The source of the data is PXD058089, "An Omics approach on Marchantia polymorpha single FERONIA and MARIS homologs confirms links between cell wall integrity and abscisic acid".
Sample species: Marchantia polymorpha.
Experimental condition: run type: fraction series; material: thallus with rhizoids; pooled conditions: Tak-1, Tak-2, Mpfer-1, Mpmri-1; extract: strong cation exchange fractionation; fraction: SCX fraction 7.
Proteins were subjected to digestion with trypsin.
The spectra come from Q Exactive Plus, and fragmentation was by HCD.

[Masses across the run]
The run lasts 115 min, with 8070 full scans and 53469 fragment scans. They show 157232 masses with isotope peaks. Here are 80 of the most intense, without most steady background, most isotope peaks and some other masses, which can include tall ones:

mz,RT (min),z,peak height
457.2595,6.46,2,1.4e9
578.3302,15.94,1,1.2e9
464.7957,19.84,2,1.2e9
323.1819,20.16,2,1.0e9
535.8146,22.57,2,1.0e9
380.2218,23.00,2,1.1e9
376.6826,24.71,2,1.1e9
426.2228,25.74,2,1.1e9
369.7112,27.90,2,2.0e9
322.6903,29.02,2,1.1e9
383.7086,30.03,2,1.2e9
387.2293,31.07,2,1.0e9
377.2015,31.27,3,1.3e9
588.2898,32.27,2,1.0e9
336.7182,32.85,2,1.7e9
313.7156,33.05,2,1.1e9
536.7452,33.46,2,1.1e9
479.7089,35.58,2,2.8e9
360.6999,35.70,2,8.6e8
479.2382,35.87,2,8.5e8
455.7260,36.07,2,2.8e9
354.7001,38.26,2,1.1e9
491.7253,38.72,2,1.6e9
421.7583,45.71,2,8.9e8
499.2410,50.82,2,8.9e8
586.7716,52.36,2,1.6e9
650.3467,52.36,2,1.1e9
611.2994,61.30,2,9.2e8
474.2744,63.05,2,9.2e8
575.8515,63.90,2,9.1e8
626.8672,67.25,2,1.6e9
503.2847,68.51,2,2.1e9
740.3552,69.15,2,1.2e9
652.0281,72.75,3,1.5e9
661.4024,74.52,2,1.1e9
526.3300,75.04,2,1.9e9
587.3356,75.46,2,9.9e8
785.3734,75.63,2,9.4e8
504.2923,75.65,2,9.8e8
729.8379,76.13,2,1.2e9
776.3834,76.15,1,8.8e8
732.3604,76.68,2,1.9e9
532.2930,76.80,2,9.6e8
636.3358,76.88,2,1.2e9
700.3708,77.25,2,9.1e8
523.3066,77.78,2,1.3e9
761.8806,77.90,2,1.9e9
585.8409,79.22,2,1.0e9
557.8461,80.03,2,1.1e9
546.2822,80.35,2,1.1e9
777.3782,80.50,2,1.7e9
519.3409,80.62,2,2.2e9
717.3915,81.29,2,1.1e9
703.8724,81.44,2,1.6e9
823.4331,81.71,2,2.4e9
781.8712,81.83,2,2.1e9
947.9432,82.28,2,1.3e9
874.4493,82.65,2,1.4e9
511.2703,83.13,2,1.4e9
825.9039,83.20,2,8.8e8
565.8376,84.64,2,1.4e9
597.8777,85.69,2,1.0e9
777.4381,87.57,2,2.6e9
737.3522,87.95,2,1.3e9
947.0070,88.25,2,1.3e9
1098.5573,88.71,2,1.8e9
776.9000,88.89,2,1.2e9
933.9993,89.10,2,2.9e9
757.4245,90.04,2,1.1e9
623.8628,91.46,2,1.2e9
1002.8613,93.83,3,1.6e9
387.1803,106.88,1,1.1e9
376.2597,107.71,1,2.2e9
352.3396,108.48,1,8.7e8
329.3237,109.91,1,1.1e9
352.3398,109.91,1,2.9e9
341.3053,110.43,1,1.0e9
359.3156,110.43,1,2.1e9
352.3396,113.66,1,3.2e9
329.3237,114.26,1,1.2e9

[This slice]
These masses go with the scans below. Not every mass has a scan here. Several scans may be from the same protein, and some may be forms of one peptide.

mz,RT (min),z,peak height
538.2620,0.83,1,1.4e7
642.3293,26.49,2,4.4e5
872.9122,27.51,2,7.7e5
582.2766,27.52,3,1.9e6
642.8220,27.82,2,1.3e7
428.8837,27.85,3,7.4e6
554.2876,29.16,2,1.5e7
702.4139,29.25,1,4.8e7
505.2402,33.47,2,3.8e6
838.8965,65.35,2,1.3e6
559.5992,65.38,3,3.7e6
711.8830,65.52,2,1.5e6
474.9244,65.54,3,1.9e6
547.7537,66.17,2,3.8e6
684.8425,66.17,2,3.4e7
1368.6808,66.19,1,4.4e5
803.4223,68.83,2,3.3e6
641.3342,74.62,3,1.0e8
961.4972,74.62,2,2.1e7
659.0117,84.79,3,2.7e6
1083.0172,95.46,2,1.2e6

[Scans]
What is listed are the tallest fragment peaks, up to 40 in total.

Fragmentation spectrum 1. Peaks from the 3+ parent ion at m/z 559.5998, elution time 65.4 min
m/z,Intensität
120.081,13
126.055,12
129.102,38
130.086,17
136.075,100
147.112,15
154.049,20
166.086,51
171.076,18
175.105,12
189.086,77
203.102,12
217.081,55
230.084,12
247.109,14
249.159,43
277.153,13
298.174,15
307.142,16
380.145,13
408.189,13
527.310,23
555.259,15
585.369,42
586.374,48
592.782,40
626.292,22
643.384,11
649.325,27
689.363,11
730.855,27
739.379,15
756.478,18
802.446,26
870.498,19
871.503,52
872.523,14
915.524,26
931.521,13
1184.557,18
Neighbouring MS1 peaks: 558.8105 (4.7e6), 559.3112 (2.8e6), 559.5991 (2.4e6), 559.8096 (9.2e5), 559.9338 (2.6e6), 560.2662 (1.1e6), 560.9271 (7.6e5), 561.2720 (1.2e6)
First choice: SEYLSDDKLAFTC(cam)K
Chance of being right: 0.99
Alternative assignments: n/a
Annotation: 120.08: immonium F; 129.10: y1-H2O; 130.09: y1-NH3; 136.08: immonium Y; 147.11: y1; 189.09: a2; 217.08: b2; 249.16: YL-CO internal; 277.15: YL internal; 307.14: y2; 380.15: b3; 408.19: y3; 555.26: y4; 592.78: y10^2; 626.29: y5; 649.33: y11^2; 730.86: y12^2; 739.38: y6; 1184.56: y10

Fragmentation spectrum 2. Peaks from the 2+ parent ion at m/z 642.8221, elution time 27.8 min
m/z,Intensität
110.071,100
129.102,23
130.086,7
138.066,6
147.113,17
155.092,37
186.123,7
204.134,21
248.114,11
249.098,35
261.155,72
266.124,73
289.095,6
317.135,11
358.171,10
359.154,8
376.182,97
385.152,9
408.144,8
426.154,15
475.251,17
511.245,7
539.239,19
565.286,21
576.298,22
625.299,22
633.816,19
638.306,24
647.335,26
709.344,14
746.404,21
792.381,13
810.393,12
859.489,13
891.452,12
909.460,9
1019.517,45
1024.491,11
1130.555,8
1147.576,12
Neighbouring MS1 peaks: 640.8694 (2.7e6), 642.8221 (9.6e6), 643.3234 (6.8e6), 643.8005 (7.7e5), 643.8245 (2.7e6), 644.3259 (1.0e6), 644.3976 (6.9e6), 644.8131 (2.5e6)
First choice: HQC(cam)IVATVN(deam)GGK
Chance of being right: 0.99
Alternative assignments: n/a
Annotation: 110.07: immonium H; 129.10: y1-H2O; 130.09: y1-NH3; 147.11: y1; 186.12: y2-H2O; 204.13: y2; 248.11: b2-H2O; 249.10: b2-NH3; 261.16: y3; 266.12: b2; 289.10: QC(cam) internal; 358.17: y4-H2O; 359.15: y4-NH3; 376.18: y4; 408.14: b3-H2O; 426.15: b3; 475.25: y5; 511.25: a4; 539.24: b4; 565.29: y11-H2O^2; 576.30: y6; 633.82: p-H2O^2; 638.31: b5; 647.34: y7; 709.34: b6; 746.40: y8; 792.38: b7-H2O; 810.39: b7; 859.49: y9; 891.45: b8-H2O; 909.46: b8; 1019.52: y10; 1024.49: b9; 1130.56: y11-NH3; 1147.58: y11

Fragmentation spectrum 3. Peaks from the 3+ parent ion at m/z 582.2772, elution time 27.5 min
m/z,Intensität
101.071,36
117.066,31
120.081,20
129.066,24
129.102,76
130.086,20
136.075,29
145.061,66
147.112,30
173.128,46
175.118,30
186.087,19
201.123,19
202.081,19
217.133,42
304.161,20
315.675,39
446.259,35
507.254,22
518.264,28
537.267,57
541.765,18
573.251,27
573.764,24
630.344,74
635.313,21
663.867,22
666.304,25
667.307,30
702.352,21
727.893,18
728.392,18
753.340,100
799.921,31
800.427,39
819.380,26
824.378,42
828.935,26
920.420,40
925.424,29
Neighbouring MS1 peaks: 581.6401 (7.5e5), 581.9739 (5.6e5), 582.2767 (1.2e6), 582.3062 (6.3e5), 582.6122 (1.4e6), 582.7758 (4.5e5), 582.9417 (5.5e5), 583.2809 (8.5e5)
First choice: KQSYQGQTASEGGFEK
Chance of being right: 0.99
Alternative assignments: n/a
Annotation: 101.07: immonium Q; 120.08: b2-H2O^2; 129.10: y1-H2O; 130.09: y1-NH3; 136.08: immonium Y; 147.11: y1; 507.25: b4; 537.27: y5; 635.31: b5; 666.30: y6; 753.34: y7; 824.38: y8; 925.42: y9

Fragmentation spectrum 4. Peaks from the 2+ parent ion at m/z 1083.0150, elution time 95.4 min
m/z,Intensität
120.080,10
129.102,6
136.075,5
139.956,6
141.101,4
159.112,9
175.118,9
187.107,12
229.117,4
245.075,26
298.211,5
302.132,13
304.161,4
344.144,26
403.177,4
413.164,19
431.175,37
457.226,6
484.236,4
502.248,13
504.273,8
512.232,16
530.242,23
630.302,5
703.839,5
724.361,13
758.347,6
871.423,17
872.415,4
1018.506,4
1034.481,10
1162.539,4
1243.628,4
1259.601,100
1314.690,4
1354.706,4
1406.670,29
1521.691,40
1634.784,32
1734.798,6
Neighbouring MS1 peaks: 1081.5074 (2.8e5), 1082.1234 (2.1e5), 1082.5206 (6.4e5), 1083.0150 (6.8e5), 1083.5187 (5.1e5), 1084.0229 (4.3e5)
First choice: SVDEVIDFPQYFGYSLER picked at isotope +1
Chance of being right: 0.99
Alternative assignments: n/a
Annotation: 120.08: immonium F; 136.08: immonium Y; 159.11: a2; 175.12: y1; 187.11: b2; 229.12: EV internal; 245.08: DE internal; 302.13: b3; 304.16: y2; 344.14: VDE internal; 403.18: a4; 413.16: b4-H2O; 431.18: b4; 457.23: DEVI internal; 502.25: a5; 504.27: y4; 512.23: b5-H2O; 530.24: b5; 630.30: y10^2; 703.84: y11^2; 724.36: y6; 758.35: b7; 871.42: y7; 1034.48: y8; 1162.54: y9; 1259.60: y10; 1406.67: y11; 1521.69: y12; 1634.78: y13

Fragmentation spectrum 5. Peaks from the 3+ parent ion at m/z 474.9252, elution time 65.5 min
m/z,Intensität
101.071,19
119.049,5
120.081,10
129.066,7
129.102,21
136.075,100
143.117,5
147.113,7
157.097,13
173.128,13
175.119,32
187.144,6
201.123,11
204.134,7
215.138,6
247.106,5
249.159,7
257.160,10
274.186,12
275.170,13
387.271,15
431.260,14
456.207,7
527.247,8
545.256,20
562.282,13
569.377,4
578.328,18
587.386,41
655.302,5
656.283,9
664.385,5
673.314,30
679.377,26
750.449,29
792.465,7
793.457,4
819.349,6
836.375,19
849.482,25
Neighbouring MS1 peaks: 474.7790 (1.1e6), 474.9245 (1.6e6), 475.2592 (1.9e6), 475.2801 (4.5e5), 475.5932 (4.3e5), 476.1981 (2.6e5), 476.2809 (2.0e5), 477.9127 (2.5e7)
First choice: KEDTAQYLSLVR
Chance of being right: 0.99
Alternative assignments: n/a
Annotation: 101.07: immonium Q; 136.08: immonium Y; 173.13: LS-CO internal; 175.12: y1; 201.12: LS internal; 257.16: y2-NH3; 274.19: y2; 387.27: y3; 456.21: b4-H2O; 527.25: b5-H2O; 545.26: b5; 569.38: y5-H2O; 587.39: y5; 655.30: b6-H2O; 656.28: b6-NH3; 673.31: b6; 750.45: y6; 819.35: b7-NH3; 836.38: b7
Probable co-eluting peptide: VGLTFGVAGK [z=2] - 147.11: y1; 157.10: b2; 204.13: y2; 275.17: y3; 431.26: y5; 578.33: y6; 679.38: y7; 792.47: y8; 849.48: y9

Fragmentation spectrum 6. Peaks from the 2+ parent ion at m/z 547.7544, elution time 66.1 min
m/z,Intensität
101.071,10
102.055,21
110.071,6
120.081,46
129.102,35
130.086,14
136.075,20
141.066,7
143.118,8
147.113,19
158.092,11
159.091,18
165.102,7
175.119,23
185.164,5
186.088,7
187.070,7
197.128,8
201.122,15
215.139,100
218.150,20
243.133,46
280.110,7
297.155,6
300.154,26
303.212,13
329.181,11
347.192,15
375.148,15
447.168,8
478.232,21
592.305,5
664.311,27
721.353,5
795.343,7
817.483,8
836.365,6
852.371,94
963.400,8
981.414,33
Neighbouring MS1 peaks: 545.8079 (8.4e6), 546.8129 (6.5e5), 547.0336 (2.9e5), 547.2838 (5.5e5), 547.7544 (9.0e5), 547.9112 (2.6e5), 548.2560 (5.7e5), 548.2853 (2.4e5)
First choice: LEGMWMEAK
Chance of being right: 0.99
Alternative assignments: n/a
Annotation: 102.06: immonium E; 129.10: y1-H2O; 130.09: y1-NH3; 147.11: y1; 159.09: immonium W; 187.07: EG internal; 201.12: y2-NH3; 215.14: a2; 218.15: y2; 243.13: b2; 300.15: b3; 329.18: y3-H2O; 347.19: y3; 375.15: GMW internal; 447.17: WME internal; 478.23: y4; 664.31: y5; 795.34: y6; 852.37: y7; 963.40: y8-H2O; 981.41: y8

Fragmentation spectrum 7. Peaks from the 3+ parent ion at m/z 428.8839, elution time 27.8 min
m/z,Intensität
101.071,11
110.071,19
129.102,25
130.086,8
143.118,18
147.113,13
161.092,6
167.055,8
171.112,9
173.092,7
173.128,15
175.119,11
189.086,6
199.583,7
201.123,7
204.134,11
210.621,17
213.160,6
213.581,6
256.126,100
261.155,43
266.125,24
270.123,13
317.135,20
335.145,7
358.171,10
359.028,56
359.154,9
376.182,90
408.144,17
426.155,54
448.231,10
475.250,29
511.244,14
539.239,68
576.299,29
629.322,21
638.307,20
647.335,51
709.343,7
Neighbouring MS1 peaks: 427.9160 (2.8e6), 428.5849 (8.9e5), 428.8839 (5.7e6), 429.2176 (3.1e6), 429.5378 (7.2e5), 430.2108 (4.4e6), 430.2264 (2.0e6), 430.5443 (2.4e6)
Same neutral mass as scan 2, at another charge and at about the same time. The peaks in common include scan 2's b6, y1, y2, y3, y4, y5, y6 and y7.
First choice: HQC(cam)IVATVN(deam)GGK
Chance of being right: 0.99
Alternative assignments: n/a
Annotation: 101.07: immonium Q; 110.07: immonium H; 129.10: y1-H2O; 130.09: y1-NH3; 143.12: VA-CO internal; 147.11: y1; 171.11: VA internal; 173.09: AT internal; 173.13: TV-CO internal; 201.12: TV internal; 204.13: y2; 213.16: IV internal; 213.58: b3^2; 261.16: y3; 266.13: b2; 270.12: b4^2; 358.17: y4-H2O; 359.15: y4-NH3; 376.18: y4; 408.14: b3-H2O; 426.16: b3; 475.25: y5; 511.24: a4; 539.24: b4; 576.30: y6; 629.32: y7-H2O; 638.31: b5; 647.34: y7; 709.34: b6

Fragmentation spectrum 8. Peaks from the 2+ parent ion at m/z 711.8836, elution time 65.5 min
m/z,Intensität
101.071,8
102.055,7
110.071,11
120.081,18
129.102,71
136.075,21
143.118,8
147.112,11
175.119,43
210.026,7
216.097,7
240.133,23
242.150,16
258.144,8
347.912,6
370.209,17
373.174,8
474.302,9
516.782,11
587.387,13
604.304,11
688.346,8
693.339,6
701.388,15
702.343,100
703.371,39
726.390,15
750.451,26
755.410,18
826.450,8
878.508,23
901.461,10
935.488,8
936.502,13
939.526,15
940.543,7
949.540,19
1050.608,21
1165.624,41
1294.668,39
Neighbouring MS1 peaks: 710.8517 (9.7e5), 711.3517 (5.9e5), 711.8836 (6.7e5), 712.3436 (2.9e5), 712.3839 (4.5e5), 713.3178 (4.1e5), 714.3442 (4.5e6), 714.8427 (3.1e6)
Same neutral mass as scan 5, in a different charge state and at about the same time. The peaks in common include that scan's y1, y5 and y6.
First choice: KEDTAQYLSLVR
Chance of being right: 0.99
Alternative assignments: n/a
Annotation: 101.07: immonium Q; 102.06: immonium E; 136.08: immonium Y; 175.12: y1; 240.13: b2-H2O; 258.14: b2; 373.17: b3; 474.30: y4; 587.39: y5; 703.37: p-NH3^2; 750.45: y6; 878.51: y7; 949.54: y8; 1050.61: y9; 1165.62: y10; 1294.67: y11

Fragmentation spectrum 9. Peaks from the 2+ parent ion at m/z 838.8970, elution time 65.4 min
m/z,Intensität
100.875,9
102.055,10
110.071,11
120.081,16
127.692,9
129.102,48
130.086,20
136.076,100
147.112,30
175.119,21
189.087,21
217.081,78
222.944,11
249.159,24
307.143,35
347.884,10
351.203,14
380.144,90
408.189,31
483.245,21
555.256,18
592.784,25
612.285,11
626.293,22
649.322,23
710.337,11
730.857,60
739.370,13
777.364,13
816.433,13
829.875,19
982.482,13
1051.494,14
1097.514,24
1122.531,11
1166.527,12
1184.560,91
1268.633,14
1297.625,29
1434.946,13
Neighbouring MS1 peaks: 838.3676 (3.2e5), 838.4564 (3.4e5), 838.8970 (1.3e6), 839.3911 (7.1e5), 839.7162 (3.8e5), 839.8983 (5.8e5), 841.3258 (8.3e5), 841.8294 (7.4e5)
The same neutral mass as scan 1, in a different charge state and at about the same time. The peaks in common include that scan's y3, y4, y5, y6, y10, y10^2, y11^2 and y12^2.
First choice: SEYLSDDKLAFTC(cam)K
Chance of being right: 0.99
Alternative assignments: n/a
Annotation: 102.06: immonium E; 120.08: immonium F; 129.10: y1-H2O; 130.09: y1-NH3; 136.08: immonium Y; 147.11: y1; 189.09: a2; 217.08: b2; 307.14: y2; 380.14: b3; 408.19: y3; 483.25: y8-NH3^2; 555.26: y4; 592.78: y10^2; 626.29: y5; 649.32: y11^2; 730.86: y12^2; 739.37: y6; 829.88: p-H2O^2; 1051.49: b9; 1097.51: y9; 1122.53: b10; 1184.56: y10; 1297.63: y11

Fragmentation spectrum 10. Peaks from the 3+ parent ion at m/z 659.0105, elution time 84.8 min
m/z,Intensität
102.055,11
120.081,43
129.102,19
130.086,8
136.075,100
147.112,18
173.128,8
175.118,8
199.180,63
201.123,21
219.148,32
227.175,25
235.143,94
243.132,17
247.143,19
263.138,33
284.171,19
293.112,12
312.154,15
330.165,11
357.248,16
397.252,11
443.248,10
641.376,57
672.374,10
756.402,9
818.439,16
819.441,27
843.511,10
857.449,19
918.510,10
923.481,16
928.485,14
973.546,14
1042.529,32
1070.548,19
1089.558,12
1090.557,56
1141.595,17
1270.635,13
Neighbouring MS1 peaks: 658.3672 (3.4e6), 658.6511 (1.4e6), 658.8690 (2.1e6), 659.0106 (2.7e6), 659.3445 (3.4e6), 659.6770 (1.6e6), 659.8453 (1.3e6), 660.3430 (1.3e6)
First choice: VYESLLEVNATDPFLHK
Chance of being right: 0.99
Alternative assignments: n/a
Annotation: 102.06: immonium E; 120.08: immonium F; 129.10: y1-H2O; 130.09: y1-NH3; 136.08: immonium Y; 147.11: y1; 173.13: SL-CO internal; 199.18: LL-CO internal; 201.12: SL internal; 227.18: LL internal; 235.14: a2; 243.13: LE internal; 263.14: b2; 284.17: y2; 293.11: YE internal; 312.15: ESL-H2O internal; 330.17: ESL internal; 397.25: y3; 443.25: ESLL internal; 641.38: y5; 756.40: y6; 857.45: y7; 928.49: y8; 1042.53: y9; 1141.60: y10; 1270.64: y11

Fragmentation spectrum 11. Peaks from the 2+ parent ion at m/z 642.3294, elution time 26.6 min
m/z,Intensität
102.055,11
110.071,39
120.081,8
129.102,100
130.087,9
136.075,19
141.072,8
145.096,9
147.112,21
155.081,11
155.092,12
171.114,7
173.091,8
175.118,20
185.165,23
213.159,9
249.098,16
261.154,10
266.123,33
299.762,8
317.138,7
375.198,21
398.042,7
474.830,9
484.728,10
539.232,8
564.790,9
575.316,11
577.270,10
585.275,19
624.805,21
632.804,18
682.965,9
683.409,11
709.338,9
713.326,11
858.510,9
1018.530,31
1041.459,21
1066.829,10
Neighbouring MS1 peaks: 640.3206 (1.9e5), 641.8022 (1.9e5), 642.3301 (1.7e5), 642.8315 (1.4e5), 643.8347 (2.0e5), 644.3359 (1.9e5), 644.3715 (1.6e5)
Against scan 2, this peptide measures about 0.99 Da lighter. Recurring here: scan 2's b2, b4, b6, y1 and y3. Moved by the same mass: that scan's y4 to 375.20, y6 to 575.32, y9 to 858.51, y10 to 1018.53.
First choice: HQC(cam)IVATVNGGK
Chance of being right: 0.99
Alternative assignments: n/a
Annotation: 110.07: immonium H; 129.10: y1-H2O; 130.09: y1-NH3; 147.11: y1; 249.10: b2-NH3; 261.15: y3; 266.12: b2; 375.20: y4; 539.23: b4; 564.79: y11-H2O^2; 575.32: y6; 709.34: b6; 858.51: y9; 1018.53: y10

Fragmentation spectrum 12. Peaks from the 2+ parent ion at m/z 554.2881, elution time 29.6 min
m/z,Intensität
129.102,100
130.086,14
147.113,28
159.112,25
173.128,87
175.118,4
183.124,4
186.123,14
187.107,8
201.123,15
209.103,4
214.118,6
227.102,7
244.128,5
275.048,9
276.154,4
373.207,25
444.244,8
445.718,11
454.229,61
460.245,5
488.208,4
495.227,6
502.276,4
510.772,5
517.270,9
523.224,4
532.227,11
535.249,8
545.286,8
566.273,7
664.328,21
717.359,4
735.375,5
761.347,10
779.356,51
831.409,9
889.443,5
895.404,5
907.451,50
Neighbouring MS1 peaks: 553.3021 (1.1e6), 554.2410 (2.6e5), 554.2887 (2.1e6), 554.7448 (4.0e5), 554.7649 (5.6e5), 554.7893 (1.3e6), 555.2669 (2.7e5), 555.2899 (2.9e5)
First choice: SIKDFGSPEK
Chance of being right: 0.99
Alternative assignments: n/a
Annotation: 129.10: y1-H2O; 130.09: y1-NH3; 147.11: y1; 173.13: a2; 201.12: b2; 227.10: PE internal; 244.13: KD internal; 276.15: y2; 373.21: y3; 444.24: b4; 445.72: y8-NH3^2; 454.23: y8^2; 460.25: y4; 510.77: y9^2; 545.29: p-H2O^2; 664.33: y6; 717.36: b7-H2O; 761.35: y7-H2O; 779.36: y7; 889.44: y8-H2O; 907.45: y8

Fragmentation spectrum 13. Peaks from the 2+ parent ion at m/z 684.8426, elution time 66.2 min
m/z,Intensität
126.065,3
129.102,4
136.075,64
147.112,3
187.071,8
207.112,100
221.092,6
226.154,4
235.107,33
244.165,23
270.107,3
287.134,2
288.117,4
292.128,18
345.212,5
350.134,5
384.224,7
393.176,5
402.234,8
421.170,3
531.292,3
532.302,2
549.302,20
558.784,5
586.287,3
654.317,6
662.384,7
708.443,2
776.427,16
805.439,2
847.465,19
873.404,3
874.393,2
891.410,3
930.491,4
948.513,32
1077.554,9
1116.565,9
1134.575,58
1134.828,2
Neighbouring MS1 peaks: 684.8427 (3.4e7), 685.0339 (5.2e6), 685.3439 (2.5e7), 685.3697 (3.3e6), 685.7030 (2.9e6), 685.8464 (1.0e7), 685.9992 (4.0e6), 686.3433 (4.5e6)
First choice: AYGETANIFGTPK
Chance of being right: 0.99
Alternative assignments: n/a
Annotation: 129.10: y1-H2O; 136.08: immonium Y; 147.11: y1; 187.07: GE internal; 207.11: a2; 221.09: YG internal; 226.15: y2-H2O; 235.11: b2; 244.17: y2; 270.11: GET-H2O internal; 287.13: TAN internal; 288.12: GET internal; 292.13: b3; 345.21: y3; 350.13: YGE internal; 384.22: y4-H2O; 393.18: a4; 402.23: y4; 421.17: b4; 531.29: y5-H2O; 549.30: y5; 558.78: y11-H2O^2; 662.38: y6; 776.43: y7; 847.47: y8; 948.51: y9; 1077.55: y10; 1116.57: y11-H2O; 1134.58: y11

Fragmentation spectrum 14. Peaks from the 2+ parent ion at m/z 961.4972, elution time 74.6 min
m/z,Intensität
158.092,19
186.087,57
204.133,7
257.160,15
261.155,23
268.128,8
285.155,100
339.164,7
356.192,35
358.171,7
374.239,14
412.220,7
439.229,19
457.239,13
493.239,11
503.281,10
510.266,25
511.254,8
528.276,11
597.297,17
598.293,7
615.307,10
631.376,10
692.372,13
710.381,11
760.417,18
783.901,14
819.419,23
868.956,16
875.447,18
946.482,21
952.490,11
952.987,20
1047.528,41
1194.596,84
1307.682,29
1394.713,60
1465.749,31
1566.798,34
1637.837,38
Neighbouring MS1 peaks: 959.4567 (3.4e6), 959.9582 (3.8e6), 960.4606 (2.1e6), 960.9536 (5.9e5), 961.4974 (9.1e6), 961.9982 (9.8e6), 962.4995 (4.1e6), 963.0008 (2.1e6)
First choice: NAVATASIFTADEKELGGK
Chance of being right: 0.99
Alternative assignments: n/a
Annotation: 158.09: a2; 186.09: b2; 204.13: y2; 257.16: a3; 261.16: y3; 268.13: b3-NH3; 285.16: b3; 339.16: b4-NH3; 356.19: b4; 374.24: y4; 439.23: b5-H2O; 457.24: b5; 503.28: y5; 510.27: b6-H2O; 511.25: b6-NH3; 528.28: b6; 597.30: b7-H2O; 615.31: b7; 631.38: y6; 710.38: b8-H2O; 760.42: y7; 783.90: y15^2; 819.42: y16^2; 868.96: y17^2; 946.48: y9; 952.49: p-H2O^2; 952.99: p-NH3^2; 1194.60: y11; 1307.68: y12; 1394.71: y13; 1465.75: y14; 1566.80: y15; 1637.84: y16

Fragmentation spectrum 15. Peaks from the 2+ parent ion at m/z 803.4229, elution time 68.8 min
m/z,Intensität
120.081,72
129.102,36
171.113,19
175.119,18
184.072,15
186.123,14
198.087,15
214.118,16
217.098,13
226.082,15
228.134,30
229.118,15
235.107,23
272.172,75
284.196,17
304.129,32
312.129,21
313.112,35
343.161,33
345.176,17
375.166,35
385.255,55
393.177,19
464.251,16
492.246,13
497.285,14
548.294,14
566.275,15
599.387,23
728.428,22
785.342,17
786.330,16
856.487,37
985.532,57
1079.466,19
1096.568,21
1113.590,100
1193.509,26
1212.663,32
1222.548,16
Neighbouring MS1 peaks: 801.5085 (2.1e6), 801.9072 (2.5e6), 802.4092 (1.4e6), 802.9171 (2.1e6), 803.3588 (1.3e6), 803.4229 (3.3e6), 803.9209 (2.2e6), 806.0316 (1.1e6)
First choice: FSSAVQEQETILPR picked at isotope +1
Chance of being right: 0.99
Alternative assignments: n/a
Annotation: 120.08: immonium F; 171.11: AV internal; 175.12: y1; 217.10: b2-H2O; 228.13: VQ internal; 235.11: b2; 272.17: y2; 304.13: b3-H2O; 345.18: SSAV internal; 375.17: b4-H2O; 385.26: y3; 393.18: b4; 464.25: a5; 492.25: b5; 548.29: y9-H2O^2; 599.39: y5; 728.43: y6; 856.49: y7; 985.53: y8; 1096.57: y9-NH3; 1113.59: y9; 1212.66: y10

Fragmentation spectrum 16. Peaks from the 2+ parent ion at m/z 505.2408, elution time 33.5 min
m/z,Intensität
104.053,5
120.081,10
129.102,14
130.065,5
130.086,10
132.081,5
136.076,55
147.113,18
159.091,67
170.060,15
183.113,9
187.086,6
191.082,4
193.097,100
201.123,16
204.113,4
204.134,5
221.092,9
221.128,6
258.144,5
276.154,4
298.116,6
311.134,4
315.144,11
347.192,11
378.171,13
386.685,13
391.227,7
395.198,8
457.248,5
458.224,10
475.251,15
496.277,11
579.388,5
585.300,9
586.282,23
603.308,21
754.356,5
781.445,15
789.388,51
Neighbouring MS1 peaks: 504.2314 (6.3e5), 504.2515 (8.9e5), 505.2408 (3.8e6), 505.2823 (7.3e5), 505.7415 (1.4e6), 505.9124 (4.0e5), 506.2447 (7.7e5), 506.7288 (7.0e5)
First choice: GYWQQAEK
Chance of being right: 0.99
Alternative assignments: n/a
Annotation: 129.10: y1-H2O; 130.09: y1-NH3; 136.08: immonium Y; 147.11: y1; 159.09: immonium W; 193.10: a2; 221.09: b2; 258.14: y2-H2O; 276.15: y2; 315.14: WQ internal; 347.19: y3; 386.69: y6-NH3^2; 395.20: y6^2; 458.22: y4-NH3; 475.25: y4; 585.30: y5-H2O; 586.28: y5-NH3; 603.31: y5; 789.39: y6

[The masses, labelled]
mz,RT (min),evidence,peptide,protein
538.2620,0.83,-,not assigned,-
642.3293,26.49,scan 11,HQC(cam)IVATVNGGK,23 kDa subunit of oxygen evolving system of photosystem II (A0A176WBP4)
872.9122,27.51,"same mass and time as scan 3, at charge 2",KQSYQGQTASEGGFEK,23 kDa subunit of oxygen evolving system of photosystem II (A0A176WBP4)
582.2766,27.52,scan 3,KQSYQGQTASEGGFEK,23 kDa subunit of oxygen evolving system of photosystem II (A0A176WBP4)
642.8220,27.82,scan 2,HQC(cam)IVATVN(deam)GGK,23 kDa subunit of oxygen evolving system of photosystem II (A0A176WBP4)
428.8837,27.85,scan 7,HQC(cam)IVATVN(deam)GGK,23 kDa subunit of oxygen evolving system of photosystem II (A0A176WBP4)
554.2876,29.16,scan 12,SIKDFGSPEK,23 kDa subunit of oxygen evolving system of photosystem II (A0A176WBP4)
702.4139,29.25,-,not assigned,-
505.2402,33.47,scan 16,GYWQQAEK,ER membrane protein complex subunit 2 (A0A176WIM9)
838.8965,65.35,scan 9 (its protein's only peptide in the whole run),SEYLSDDKLAFTC(cam)K,MATH domain-containing protein (A0A176WML8) (rests on one peptide)
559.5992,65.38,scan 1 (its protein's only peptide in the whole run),SEYLSDDKLAFTC(cam)K,MATH domain-containing protein (A0A176WML8) (rests on one peptide)
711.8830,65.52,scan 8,KEDTAQYLSLVR,ER membrane protein complex subunit 2 (A0A176WIM9)
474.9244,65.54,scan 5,KEDTAQYLSLVR,ER membrane protein complex subunit 2 (A0A176WIM9)
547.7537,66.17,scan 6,LEGMWMEAK,ER membrane protein complex subunit 2 (A0A176WIM9)
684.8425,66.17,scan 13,AYGETANIFGTPK,23 kDa subunit of oxygen evolving system of photosystem II (A0A176WBP4)
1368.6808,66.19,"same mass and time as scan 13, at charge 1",AYGETANIFGTPK,23 kDa subunit of oxygen evolving system of photosystem II (A0A176WBP4)
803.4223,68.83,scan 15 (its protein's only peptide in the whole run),FSSAVQEQETILPR picked at isotope +1,MATH domain-containing protein (A0A176WML8) (rests on one peptide)
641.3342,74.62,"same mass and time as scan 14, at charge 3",NAVATASIFTADEKELGGK,23 kDa subunit of oxygen evolving system of photosystem II (A0A176WBP4)
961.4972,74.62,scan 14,NAVATASIFTADEKELGGK,23 kDa subunit of oxygen evolving system of photosystem II (A0A176WBP4)
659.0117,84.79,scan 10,VYESLLEVNATDPFLHK,ER membrane protein complex subunit 2 (A0A176WIM9)
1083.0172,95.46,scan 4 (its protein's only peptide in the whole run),SVDEVIDFPQYFGYSLER picked at isotope +1,Uncharacterized protein (A0A176W0G8) (rests on one peptide)

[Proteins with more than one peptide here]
- Scans 1, 9 and 15: 2 peptides of MATH domain-containing protein (AXG93_2891s1390, A0A176WML8). These scans cover residues 158-171 and 185-198 of its 291 residues.
- Scans 2, 3, 7, 11, 12, 13 and 14: 5 peptides of 23 kDa subunit of oxygen evolving system of photosystem II (AXG93_509s1070, A0A176WBP4). These scans cover residues 98-110, 167-176, 187-221 and 241-252 of its 283 residues.
- Scans 5, 6, 8, 10 and 16: 4 peptides of ER membrane protein complex subunit 2 (AXG93_3218s1240, A0A176WIM9). These scans cover residues 22-33 and 104-137 of its 360 residues.